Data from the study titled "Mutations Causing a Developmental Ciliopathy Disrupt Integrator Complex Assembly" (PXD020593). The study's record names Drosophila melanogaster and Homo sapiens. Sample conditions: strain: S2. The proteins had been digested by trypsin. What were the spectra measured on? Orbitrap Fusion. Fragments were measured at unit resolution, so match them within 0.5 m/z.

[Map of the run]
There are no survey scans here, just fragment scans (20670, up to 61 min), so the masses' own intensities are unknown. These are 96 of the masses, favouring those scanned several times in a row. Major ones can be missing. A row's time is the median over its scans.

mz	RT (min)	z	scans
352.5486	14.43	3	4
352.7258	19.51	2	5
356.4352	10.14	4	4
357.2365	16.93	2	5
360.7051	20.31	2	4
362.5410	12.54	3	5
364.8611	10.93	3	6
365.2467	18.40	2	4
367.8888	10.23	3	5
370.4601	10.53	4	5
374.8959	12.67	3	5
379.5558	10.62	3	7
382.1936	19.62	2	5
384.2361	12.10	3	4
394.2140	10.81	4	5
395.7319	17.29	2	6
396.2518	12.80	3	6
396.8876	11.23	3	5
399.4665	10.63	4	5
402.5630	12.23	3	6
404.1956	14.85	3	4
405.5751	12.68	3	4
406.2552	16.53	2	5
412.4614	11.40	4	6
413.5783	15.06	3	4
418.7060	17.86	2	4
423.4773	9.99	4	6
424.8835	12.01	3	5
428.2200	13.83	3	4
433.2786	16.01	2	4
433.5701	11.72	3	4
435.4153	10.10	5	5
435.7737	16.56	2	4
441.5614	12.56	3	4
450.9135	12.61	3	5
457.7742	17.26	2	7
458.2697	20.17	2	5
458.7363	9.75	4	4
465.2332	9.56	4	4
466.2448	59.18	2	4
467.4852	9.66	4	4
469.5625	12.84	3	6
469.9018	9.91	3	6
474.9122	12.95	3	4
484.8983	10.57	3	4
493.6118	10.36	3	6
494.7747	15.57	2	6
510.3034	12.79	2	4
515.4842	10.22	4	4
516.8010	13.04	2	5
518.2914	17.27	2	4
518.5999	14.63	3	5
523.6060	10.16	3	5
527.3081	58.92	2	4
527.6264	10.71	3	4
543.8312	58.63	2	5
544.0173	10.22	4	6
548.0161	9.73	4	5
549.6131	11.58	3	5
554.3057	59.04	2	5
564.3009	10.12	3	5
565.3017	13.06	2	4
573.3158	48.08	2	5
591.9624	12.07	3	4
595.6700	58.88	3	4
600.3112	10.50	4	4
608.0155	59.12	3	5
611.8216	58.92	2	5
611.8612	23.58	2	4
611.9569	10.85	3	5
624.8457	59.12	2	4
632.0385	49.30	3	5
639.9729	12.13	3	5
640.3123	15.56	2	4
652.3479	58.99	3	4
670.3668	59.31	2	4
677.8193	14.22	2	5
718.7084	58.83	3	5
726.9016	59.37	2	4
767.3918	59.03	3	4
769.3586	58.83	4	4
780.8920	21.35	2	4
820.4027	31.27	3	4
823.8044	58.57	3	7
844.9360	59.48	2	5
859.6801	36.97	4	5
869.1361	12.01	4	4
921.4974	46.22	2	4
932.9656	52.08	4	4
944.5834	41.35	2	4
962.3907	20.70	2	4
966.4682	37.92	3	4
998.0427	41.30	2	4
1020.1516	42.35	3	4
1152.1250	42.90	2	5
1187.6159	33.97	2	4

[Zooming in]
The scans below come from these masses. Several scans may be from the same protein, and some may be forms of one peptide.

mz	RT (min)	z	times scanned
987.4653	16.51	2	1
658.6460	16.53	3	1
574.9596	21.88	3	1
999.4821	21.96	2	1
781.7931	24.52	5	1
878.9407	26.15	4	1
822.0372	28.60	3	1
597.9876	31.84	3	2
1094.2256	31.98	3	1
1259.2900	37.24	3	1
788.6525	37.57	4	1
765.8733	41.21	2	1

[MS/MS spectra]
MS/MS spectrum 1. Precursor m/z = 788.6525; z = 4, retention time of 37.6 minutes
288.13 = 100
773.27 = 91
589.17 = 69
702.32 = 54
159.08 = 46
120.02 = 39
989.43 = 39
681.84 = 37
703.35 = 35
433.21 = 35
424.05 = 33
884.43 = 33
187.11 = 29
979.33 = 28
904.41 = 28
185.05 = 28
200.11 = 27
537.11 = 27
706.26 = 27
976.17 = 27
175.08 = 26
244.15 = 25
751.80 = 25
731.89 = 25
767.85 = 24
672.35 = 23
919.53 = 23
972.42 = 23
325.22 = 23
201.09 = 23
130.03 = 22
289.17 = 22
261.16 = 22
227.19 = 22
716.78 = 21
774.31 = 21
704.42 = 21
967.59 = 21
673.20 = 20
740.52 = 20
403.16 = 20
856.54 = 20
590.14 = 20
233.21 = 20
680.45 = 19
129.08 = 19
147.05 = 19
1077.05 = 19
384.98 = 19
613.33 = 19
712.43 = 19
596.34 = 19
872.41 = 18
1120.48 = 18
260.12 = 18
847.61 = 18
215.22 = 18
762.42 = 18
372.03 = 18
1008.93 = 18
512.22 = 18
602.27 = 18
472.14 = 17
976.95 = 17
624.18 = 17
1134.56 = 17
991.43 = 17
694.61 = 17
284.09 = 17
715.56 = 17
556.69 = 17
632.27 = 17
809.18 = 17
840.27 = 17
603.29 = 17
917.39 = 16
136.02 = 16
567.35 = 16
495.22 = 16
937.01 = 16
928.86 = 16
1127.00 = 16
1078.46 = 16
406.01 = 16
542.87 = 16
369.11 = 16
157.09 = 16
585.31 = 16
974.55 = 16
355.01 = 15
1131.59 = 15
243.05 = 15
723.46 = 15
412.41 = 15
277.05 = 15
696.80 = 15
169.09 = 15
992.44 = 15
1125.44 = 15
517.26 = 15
Marked peaks:
175.08 y1 +R
288.13 y2 +I
403.16 y3 +D
589.17 y4 +W
702.32 y5 +I
773.27 y6 +A
904.41 y16++
215.22 b2 +IT
433.21 b4 +SM
157.09 y1-H2O
284.09 b3-H2O
187.11 a2
159.08 W immonium
590.14 y4 isotope
774.31 y6 isotope
Match: ITSMLWGPLDETIITGHDNGNIAIWDIR (confidence 99%)

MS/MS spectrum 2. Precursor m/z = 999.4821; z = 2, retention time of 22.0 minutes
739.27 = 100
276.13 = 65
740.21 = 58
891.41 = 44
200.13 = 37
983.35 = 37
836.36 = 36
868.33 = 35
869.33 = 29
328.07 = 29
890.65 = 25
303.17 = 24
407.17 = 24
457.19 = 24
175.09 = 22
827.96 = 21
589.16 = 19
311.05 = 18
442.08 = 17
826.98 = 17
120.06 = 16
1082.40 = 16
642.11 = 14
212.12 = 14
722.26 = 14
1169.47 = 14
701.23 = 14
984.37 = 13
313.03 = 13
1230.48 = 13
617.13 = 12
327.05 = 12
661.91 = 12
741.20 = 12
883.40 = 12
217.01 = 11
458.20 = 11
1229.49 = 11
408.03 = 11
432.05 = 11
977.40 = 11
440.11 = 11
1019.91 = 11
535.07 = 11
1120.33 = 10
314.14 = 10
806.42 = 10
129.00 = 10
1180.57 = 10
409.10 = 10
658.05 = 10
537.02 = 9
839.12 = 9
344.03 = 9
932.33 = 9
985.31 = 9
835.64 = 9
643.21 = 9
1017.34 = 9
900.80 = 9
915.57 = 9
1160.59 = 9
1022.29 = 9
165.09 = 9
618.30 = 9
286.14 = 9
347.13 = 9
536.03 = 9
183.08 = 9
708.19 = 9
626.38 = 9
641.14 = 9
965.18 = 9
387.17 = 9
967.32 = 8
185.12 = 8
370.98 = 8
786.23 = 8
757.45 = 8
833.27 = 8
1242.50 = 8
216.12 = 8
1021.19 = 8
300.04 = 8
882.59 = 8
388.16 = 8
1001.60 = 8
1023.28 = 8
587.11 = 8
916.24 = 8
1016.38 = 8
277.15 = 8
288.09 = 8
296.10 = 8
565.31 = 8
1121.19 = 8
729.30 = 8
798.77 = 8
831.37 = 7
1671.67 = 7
Marked peaks:
175.09 y1 +R
303.17 y2 +Q
432.05 y3 +E
642.11 y5 +PL
739.27 y6 +P
868.33 y7 +E
983.35 y8 +D
1082.40 y9 +V
1229.49 y10 +F
836.36 y14++
200.13 b2 +AQ
328.07 b3 +Q
916.24 b8
722.26 y6-NH3
311.05 b3-NH3
407.17 b4-H2O
1242.50 b11-NH3
300.04 a3
120.06 F immonium
740.21 y6 isotope
984.37 y8 isotope
Match: AQQPNTEFVDEPPLEQR (confidence 99%)

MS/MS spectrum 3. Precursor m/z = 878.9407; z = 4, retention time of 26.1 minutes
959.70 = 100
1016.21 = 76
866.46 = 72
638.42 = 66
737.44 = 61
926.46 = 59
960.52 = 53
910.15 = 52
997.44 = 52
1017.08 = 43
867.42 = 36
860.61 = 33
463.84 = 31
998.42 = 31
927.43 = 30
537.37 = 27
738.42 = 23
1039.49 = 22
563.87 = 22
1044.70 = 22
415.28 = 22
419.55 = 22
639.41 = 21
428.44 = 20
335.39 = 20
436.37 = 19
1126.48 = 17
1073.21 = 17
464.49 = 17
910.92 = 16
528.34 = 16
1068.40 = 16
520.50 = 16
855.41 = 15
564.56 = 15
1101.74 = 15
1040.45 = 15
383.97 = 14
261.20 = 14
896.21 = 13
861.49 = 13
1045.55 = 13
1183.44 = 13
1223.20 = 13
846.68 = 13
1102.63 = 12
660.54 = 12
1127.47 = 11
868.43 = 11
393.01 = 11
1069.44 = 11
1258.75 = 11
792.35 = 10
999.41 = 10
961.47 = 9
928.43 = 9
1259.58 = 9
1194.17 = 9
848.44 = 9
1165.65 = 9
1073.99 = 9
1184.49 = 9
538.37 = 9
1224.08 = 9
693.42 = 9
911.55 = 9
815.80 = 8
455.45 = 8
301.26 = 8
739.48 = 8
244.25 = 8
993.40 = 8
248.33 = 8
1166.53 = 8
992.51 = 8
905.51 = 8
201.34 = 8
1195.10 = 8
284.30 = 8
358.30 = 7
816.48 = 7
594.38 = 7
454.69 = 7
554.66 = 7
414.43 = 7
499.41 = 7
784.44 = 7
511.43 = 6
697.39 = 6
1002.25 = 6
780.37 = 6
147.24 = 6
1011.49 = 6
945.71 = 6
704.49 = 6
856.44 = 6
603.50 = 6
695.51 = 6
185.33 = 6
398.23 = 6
Marked peaks:
147.24 y1 +K
248.33 y2 +T
335.39 y3 +S
436.37 y4 +T
537.37 y5 +T
638.42 y6 +T
737.44 y7 +V
866.46 y8 +E
997.44 y9 +M
499.41 y9++
1068.40 y10 +A
1183.44 y11 +D
1194.17 y23++
697.39 b6
784.44 b7 +S
393.01 b7++
855.41 b8 +A
428.44 b8++
926.46 b9 +A
463.84 b9++
1039.49 b10 +I
520.50 b10++
1126.48 b11 +S
563.87 b11++
860.61 b16++
910.15 b17++ +V
959.70 b18++ +V
1016.21 b19++ +L
1044.70 b20++ +G
1073.21 b21++ +G
1101.74 b22++ +G
1223.20 b24++ +QD
1258.75 b25++ +A
1165.65 b23++ or y11-H2O
538.37 y5 isotope
639.41 y6 isotope
738.42 y7 isotope
856.44 b8 isotope
867.42 y8 isotope
927.43 b9 isotope
998.42 y9 isotope
1040.45 b10 isotope
1069.44 y10 isotope
1127.47 b11 isotope
1184.49 y11 isotope
Match: TERPVNSAAISPIMDHVVLGGGQDAMEVTTTSTK (confidence 99%)

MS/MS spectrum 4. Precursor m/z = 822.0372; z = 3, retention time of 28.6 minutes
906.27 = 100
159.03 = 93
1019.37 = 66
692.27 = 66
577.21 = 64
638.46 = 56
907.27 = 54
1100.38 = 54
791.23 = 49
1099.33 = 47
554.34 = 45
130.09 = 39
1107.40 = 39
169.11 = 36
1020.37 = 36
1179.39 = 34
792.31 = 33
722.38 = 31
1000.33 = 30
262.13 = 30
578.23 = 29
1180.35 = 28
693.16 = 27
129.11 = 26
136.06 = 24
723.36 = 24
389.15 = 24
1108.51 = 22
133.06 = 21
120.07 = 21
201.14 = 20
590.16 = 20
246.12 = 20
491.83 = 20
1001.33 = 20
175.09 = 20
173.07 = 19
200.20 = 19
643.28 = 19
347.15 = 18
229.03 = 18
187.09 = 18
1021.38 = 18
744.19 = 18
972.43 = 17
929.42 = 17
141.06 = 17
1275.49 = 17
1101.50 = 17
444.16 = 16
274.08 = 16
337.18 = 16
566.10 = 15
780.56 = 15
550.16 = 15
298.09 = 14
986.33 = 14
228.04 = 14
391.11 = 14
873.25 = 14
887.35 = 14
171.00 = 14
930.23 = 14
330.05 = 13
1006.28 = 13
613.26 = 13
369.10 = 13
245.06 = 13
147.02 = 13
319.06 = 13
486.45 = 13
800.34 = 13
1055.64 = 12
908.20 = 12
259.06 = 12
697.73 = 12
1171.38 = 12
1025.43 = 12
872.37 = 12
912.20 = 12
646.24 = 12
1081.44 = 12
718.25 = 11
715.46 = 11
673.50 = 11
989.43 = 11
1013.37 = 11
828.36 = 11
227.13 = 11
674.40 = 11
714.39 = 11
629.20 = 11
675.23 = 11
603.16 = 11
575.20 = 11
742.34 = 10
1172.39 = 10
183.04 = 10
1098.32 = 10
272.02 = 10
Marked peaks:
175.09 y1 +R
262.13 y2 +S
391.11 y3 +E
577.21 y4 +W
692.27 y5 +D
791.23 y6 +V
906.27 y7 +D
1019.37 y8 +L
1179.39 y9 +C(+57.02)
171.00 b2 +LG
272.02 b3 +T
744.19 b7
872.37 b8 +Q
1000.33 b10 +GA
1099.33 b11 +V
643.28 b12++ +W
887.35 b16++
245.06 y2-NH3
1081.44 b11-H2O
714.39 b13-H2O++
550.16 b5 or b11++
590.16 y9++ or b6-NH3
929.42 y15++ or b9
136.06 Y immonium
159.03 W immonium
578.23 y4 isotope
693.16 y5 isotope
907.27 y7 isotope
1020.37 y8 isotope
1180.35 y9 isotope
Match: LGTYDGHQGAVWC(+57.02)LDVDWESR (confidence 99%)

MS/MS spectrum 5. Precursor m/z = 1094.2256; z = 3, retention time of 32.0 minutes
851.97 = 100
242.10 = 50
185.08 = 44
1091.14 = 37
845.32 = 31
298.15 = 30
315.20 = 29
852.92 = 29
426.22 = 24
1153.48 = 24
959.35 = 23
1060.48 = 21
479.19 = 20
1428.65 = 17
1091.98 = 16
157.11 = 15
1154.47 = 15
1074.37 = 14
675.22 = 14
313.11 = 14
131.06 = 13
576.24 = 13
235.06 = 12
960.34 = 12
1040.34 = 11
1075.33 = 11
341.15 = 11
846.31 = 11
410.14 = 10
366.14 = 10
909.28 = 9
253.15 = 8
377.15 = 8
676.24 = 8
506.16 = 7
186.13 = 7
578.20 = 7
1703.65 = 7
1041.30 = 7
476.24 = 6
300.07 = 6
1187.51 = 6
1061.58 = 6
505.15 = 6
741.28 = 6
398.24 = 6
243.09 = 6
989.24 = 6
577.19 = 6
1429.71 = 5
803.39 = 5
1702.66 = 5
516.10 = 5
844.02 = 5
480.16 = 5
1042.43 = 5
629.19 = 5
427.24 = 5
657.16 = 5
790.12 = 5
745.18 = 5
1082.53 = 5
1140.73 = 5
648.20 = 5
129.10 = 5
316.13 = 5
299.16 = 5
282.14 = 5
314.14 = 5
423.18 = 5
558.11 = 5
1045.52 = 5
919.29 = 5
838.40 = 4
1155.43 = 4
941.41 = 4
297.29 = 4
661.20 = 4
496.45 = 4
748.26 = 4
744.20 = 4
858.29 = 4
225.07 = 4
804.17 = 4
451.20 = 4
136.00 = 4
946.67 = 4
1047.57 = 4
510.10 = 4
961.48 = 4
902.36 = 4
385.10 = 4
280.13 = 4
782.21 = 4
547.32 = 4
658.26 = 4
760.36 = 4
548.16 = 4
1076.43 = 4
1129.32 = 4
Marked peaks:
377.15 y3 +TTR
476.24 y4 +V
547.32 y5 +A
661.20 y6 +N
748.26 y7 +S
845.32 y8 +P
423.18 y8++
959.35 y9 +N
1074.37 y10 +D
1187.51 y11 +L
803.39 y15++
1702.66 y16 +P
851.97 y16++
1091.14 y20++
1140.73 y21++ +V
1428.65 y26++
185.08 b2 +LA
298.15 b3 +L
426.22 b4 +Q
1047.57 b19++
941.41 y9-H2O
280.13 b3-H2O
505.15 b5-H2O
398.24 a4
157.11 a2 or y1-H2O
136.00 Y immonium
427.24 b4 isotope
846.31 y8 isotope
960.34 y9 isotope
1075.33 y10 isotope
1703.65 y16 isotope
Match: LALQPDSIYVPHMLPPSAYLDNPSNAVTTR (confidence 99%)

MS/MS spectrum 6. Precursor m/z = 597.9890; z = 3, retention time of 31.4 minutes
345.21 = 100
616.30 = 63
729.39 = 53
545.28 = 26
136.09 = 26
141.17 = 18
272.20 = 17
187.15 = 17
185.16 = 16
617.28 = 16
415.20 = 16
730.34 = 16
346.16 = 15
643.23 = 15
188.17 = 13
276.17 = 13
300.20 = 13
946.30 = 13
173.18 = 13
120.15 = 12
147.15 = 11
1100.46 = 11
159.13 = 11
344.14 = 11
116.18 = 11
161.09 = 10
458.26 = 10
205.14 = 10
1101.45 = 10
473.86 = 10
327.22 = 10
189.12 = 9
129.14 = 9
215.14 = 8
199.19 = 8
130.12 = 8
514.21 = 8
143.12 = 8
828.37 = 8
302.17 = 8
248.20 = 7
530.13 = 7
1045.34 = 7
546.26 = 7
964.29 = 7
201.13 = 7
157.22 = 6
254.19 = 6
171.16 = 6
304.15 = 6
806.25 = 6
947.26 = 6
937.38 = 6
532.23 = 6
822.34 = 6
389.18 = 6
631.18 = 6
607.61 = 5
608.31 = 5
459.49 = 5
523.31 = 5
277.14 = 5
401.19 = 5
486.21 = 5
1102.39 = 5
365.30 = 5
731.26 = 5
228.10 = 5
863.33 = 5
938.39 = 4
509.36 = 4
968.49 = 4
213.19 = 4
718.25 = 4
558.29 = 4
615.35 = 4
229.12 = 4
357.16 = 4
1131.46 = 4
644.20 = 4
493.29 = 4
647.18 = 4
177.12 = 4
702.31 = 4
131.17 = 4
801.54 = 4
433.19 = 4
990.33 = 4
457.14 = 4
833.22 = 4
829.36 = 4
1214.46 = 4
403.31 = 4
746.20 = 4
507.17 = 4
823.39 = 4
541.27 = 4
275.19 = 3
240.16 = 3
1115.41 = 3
Marked peaks:
147.15 y1 +K
248.20 y2 +T
345.21 y3 +P
173.18 y3++
458.26 y4 +I
545.28 y5 +S
616.30 y6 +A
729.39 y7 +I
300.20 b2 +IW
415.20 b3 +D
514.21 b4 +V
643.23 b5 +E
806.25 b6 +Y
863.33 b7 +G
532.23 b9++ +TV
129.14 y1-H2O
327.22 y3-H2O
473.86 b8-H2O++
272.20 a2
136.09 Y immonium
159.13 W immonium
546.26 y5 isotope
617.28 y6 isotope
644.20 b5 isotope
730.34 y7 isotope
Match: IWDVEYGTVIASIPTK (confidence 99%)

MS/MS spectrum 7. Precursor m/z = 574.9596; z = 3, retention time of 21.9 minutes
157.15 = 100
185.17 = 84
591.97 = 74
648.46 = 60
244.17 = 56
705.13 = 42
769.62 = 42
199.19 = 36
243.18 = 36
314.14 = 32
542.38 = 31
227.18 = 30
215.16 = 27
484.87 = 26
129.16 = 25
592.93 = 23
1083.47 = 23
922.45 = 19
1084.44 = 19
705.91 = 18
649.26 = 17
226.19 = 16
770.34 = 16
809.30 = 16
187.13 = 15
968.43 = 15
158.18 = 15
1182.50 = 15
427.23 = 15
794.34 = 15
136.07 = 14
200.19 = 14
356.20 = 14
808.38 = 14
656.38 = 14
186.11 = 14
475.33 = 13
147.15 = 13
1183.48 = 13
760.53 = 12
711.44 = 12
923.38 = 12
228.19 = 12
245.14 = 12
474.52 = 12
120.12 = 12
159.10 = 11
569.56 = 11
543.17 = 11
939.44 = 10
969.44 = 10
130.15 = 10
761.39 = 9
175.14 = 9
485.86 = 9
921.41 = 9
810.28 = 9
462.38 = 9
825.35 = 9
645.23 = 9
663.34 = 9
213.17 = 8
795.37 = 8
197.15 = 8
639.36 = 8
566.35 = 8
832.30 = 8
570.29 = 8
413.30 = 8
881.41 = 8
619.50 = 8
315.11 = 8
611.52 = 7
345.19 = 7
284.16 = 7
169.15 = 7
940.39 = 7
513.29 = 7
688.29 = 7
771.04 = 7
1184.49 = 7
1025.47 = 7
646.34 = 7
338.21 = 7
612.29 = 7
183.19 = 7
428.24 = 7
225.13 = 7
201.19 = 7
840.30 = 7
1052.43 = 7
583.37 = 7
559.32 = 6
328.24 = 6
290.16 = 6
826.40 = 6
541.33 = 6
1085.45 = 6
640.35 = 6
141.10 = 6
Marked peaks:
175.14 y1 +R
559.32 y5
688.29 y6 +E
825.35 y7 +H
1025.47 y9 +SI
619.50 y11++ +VL
663.34 y12++ +S
711.44 y13++ +P
187.13 b2 +AD
157.15 y1-H2O
541.33 y5-H2O
808.38 y7-NH3
169.15 b2-H2O
284.16 b3-H2O
Match: ADDPSVLSIHEELAAR (confidence 90%)

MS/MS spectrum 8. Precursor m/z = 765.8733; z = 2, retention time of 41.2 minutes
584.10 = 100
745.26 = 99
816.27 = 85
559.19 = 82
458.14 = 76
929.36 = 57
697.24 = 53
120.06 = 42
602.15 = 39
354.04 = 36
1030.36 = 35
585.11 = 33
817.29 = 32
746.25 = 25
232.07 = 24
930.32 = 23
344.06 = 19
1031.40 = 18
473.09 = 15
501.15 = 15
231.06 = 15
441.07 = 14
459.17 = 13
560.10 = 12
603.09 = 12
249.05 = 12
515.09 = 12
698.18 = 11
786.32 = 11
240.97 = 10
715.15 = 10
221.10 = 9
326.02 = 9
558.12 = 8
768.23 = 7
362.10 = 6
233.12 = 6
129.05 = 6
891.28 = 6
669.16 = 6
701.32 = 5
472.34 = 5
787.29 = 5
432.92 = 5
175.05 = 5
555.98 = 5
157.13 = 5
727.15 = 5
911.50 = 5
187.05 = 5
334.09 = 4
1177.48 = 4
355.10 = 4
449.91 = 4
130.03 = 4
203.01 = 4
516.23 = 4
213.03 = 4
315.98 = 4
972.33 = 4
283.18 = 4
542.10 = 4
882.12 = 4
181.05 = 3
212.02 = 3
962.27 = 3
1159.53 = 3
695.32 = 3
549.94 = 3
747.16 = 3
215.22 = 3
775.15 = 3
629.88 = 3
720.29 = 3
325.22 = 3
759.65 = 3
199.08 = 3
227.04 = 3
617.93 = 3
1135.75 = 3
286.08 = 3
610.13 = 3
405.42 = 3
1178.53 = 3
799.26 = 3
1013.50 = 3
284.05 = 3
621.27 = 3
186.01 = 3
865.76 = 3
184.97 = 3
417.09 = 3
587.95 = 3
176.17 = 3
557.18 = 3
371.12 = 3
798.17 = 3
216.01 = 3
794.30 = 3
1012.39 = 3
Marked peaks:
175.05 y1 +R
232.07 y2 +G
458.14 y4 +PE
559.19 y5 +T
745.26 y6 +W
816.27 y7 +A
929.36 y8 +L
1030.36 y9 +T
1177.48 y10 +F
240.97 b2 +C(+39.99)P
354.04 b3 +I
501.15 b4 +F
602.15 b5 +T
715.15 b6 +L
786.32 b7 +A
972.33 b8 +W
344.06 y3-NH3
441.07 y4-NH3
799.26 y7-NH3
1012.39 y9-H2O
1013.50 y9-NH3
1159.53 y10-H2O
584.10 b5-H2O
697.24 b6-H2O
768.23 b7-H2O
213.03 a2
326.02 a3
473.09 a4
120.06 F immonium
355.10 b3 isotope
459.17 y4 isotope
560.10 y5 isotope
585.11 b5-H2O isotope
603.09 b5 isotope
698.18 b6-H2O isotope
746.25 y6 isotope
787.29 b7 isotope
817.29 y7 isotope
930.32 y8 isotope
1031.40 y9 isotope
1178.53 y10 isotope
Match: C(+39.99)PIFTLAWTPEGR (confidence 75%)

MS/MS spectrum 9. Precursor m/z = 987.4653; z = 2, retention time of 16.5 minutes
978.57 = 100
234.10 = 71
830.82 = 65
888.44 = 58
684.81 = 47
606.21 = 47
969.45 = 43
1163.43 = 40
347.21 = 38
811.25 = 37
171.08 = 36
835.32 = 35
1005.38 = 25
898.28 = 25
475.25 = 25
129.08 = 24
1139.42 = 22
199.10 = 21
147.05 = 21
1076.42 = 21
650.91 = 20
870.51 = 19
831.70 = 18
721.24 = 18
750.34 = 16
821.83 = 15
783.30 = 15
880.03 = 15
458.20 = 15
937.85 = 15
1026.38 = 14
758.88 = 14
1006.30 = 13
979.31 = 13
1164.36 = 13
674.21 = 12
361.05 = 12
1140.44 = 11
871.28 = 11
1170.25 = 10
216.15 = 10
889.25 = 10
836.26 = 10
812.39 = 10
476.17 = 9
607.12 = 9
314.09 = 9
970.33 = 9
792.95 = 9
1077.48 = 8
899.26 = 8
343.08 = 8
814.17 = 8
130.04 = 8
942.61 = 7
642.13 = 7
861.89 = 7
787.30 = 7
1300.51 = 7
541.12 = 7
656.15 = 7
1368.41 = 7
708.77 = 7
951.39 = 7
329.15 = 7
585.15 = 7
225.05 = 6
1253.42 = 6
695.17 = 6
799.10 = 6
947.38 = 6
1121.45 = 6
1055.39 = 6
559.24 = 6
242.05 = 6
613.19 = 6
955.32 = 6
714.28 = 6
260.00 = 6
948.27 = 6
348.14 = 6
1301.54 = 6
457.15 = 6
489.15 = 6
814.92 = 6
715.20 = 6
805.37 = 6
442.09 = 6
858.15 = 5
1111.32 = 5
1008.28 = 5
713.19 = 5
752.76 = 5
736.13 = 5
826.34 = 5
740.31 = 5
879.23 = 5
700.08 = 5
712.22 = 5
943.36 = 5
Marked peaks:
147.05 y1 +K
234.10 y2 +S
347.21 y3 +L
475.25 y4 +Q
606.21 y5 +M
721.24 y6 +D
835.32 y7 +N
1005.38 y9 +GI
1076.42 y10 +A
1163.43 y11 +S
1300.51 y12 +H
650.91 y12++
758.88 y14++ +TD
787.30 y15++ +G
830.82 y16++ +S
888.44 y17++ +D
937.85 y18++ +V
199.10 b2 +VV
314.09 b3 +D
559.24 b6 +SGT
674.21 b7 +D
811.25 b8 +H
898.28 b9 +S
969.45 b10 +A
1026.38 b11 +G
1139.42 b12 +I
1253.42 b13 +N
1368.41 b14 +D
684.81 b14++
129.08 y1-H2O
329.15 y3-H2O
457.15 y4-H2O
821.83 y16-H2O++
541.12 b6-H2O
656.15 b7-H2O
951.39 b10-H2O
1008.28 b11-H2O
1121.45 b12-H2O
171.08 a2
783.30 a8
458.20 b5 or y4-NH3
978.57 prec-H2O++
476.17 y4 isotope
607.12 y5 isotope
812.39 b8 isotope
836.26 y7 isotope
899.26 b9 isotope
970.33 b10 isotope
1006.30 y9 isotope
1077.48 y10 isotope
1140.44 b12 isotope
1164.36 y11 isotope
1301.54 y12 isotope
Match: VVDSGTDHSAGINDMQLSK (confidence 99%)

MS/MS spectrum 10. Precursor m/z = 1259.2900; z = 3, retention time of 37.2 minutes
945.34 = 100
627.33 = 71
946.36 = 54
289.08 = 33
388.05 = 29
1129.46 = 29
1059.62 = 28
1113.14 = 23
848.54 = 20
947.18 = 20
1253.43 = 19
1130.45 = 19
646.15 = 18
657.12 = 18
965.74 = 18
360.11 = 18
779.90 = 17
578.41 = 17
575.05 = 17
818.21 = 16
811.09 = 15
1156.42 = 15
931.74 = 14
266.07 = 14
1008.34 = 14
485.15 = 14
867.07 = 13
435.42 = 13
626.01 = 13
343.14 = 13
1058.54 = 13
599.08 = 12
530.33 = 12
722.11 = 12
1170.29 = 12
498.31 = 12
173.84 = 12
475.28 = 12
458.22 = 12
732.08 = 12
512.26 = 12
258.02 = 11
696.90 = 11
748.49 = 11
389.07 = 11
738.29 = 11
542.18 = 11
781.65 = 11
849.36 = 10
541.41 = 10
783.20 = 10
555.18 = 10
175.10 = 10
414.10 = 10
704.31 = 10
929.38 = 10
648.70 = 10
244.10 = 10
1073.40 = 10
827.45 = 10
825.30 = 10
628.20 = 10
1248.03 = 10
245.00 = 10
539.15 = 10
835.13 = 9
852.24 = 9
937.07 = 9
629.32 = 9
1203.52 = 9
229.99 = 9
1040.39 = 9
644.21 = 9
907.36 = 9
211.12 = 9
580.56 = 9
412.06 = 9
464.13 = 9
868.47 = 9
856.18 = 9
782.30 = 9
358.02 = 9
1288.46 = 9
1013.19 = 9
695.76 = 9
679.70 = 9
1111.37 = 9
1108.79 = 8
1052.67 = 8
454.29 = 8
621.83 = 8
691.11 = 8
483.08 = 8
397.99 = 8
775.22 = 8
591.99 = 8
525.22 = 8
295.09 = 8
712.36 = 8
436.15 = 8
Marked peaks:
175.10 y1 +R
1059.62 y9
1156.42 y10 +P
627.33 y11++ +P
289.08 b2 +(+42.01)-MD
388.05 b3 +V
945.34 y8-NH3
360.11 a3
475.28 y3 or b4
946.36 y8-NH3 isotope
Match: (+42.01)-MDVSQPPPQLLTAPSALATNFTSLPPPNMGGQHYR (confidence 70%)

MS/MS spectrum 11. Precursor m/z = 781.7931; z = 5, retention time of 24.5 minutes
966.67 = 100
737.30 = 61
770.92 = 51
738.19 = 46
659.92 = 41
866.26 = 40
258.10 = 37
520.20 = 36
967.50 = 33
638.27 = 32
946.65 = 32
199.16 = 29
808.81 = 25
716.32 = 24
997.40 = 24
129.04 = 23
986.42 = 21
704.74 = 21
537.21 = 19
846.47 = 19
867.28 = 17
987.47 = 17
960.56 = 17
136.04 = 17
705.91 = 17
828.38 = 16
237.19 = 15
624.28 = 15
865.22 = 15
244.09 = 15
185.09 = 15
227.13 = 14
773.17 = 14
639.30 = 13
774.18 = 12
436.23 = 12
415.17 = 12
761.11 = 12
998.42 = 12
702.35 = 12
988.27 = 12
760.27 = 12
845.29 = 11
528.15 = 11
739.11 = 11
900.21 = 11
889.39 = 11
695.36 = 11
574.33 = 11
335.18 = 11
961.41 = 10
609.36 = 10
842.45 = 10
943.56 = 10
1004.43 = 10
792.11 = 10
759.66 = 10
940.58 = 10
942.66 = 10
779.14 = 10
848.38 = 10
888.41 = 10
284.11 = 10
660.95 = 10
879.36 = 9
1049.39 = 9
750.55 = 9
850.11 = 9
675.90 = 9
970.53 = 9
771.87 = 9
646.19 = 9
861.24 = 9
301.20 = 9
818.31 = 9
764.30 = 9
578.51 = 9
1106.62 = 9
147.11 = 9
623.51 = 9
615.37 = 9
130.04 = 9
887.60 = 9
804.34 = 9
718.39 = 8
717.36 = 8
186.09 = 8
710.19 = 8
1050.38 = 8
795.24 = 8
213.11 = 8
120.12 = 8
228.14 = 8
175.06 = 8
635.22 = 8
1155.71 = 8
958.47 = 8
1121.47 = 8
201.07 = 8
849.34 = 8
Against scan 3, this peptide measures about 392.20 Da heavier. The peaks in common include that scan's y1, y3, y4, y5, y6, y7, y8 and y9. Moved by the same mass, divided by the ion's charge: scan 3's b8++ to 624.28 (b11++ here), b9++ to 659.92 (b12++ here), b10++ to 716.32 (b13++ here), b18++ to 1155.71 (b21++ here).
Marked peaks:
147.11 y1 +K
335.18 y3 +ST
436.23 y4 +T
537.21 y5 +T
638.27 y6 +T
737.30 y7 +V
866.26 y8 +E
997.40 y9 +M
624.28 b11++
659.92 b12++ +A
716.32 b13++ +I
1155.71 b21++
770.92 b21+++
946.65 b27+++
129.04 y1-H2O
520.20 y5-NH3
958.47 b8-NH3
136.04 Y immonium
639.30 y6 isotope
867.28 y8 isotope
998.42 y9 isotope
Match: TYKTERPVNSAAISPIMDHVVLGGGQDAMEVTTTSTK (confidence 99%)

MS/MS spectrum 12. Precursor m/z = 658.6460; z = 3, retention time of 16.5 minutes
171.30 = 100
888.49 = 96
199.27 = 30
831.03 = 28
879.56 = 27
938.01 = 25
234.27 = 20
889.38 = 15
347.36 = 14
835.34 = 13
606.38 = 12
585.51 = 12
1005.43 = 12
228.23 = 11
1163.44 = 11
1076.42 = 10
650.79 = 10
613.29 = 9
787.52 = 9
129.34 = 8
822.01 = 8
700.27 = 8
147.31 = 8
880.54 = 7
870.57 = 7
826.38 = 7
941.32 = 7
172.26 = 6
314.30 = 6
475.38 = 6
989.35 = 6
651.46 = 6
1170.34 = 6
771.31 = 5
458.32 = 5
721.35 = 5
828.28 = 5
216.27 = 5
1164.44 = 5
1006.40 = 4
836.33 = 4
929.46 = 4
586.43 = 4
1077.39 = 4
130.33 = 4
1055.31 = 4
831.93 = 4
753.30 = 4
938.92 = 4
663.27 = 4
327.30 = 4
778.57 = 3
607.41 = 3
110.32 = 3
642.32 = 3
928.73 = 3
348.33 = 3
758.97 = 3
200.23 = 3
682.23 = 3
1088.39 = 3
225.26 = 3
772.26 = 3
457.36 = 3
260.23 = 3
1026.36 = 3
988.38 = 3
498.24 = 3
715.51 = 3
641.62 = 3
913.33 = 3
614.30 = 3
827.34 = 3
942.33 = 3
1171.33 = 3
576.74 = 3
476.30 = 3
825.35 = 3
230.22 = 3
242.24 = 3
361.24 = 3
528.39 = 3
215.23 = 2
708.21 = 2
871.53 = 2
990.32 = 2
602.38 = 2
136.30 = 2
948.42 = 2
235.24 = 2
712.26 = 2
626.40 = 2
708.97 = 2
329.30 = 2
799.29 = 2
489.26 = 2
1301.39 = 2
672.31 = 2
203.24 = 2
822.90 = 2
Same neutral mass as scan 9, at another charge and at about the same time. Shared peaks include scan 9's y10, y11, y12++, y14++, y15++, y16++, y17++ and y18++.
Marked peaks:
234.27 y2 +SK
347.36 y3 +L
475.38 y4 +Q
606.38 y5 +M
721.35 y6 +D
835.34 y7 +N
948.42 y8 +I
1005.43 y9 +G
1076.42 y10 +A
1163.44 y11 +S
650.79 y12++ +H
758.97 y14++ +TD
787.52 y15++ +G
831.03 y16++ +S
888.49 y17++ +D
938.01 y18++ +V
199.27 b2 +VV
314.30 b3 +D
1026.36 b11
329.30 y3-H2O
457.36 y4-H2O
822.01 y16-H2O++
879.56 y17-H2O++
171.30 a2
476.30 y4 isotope
607.41 y5 isotope
836.33 y7 isotope
1006.40 y9 isotope
1077.39 y10 isotope
1164.44 y11 isotope
Match: VVDSGTDHSAGINDMQLSK (confidence 99%)

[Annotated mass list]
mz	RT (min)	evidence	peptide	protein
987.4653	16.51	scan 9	VVDSGTDHSAGINDMQLSK	eIF3i
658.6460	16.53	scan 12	VVDSGTDHSAGINDMQLSK	eIF3i
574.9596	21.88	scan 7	ADDPSVLSIHEELAAR	Wdr33
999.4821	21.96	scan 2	AQQPNTEFVDEPPLEQR	Wdr33
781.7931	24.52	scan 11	TYKTERPVNSAAISPIMDHVVLGGGQDAMEVTTTSTK	eIF3i
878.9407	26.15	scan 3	TERPVNSAAISPIMDHVVLGGGQDAMEVTTTSTK	eIF3i
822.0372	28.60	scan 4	LGTYDGHQGAVWC(+57.02)LDVDWESR	eIF3i
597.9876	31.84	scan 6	IWDVEYGTVIASIPTK	eIF3i
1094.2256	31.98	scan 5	LALQPDSIYVPHMLPPSAYLDNPSNAVTTR	Wdr33
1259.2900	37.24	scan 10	(+42.01)-MDVSQPPPQLLTAPSALATNFTSLPPPNMGGQHYR (uncertain)	Wdr33, if the peptide is right
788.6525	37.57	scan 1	ITSMLWGPLDETIITGHDNGNIAIWDIR	eIF3i
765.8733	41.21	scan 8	C(+39.99)PIFTLAWTPEGR (uncertain)	Wdr33, if the peptide is right

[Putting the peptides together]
- Scans 1, 3, 4, 6, 9, 11 and 12: 6 peptides of Eukaryotic translation initiation factor 3 subunit I (eIF3i, O02195). These scans cover residues 45-65, 78-93, 150-177, 182-200 and 227-263 of its 326 residues.
- Scans 2, 5 and 7: 3 peptides of LD24014p (Wdr33, Q9VNG2). These scans cover residues 107-136, 526-541 and 682-698 of its 807 residues. Scans 8 and 10 may belong here too.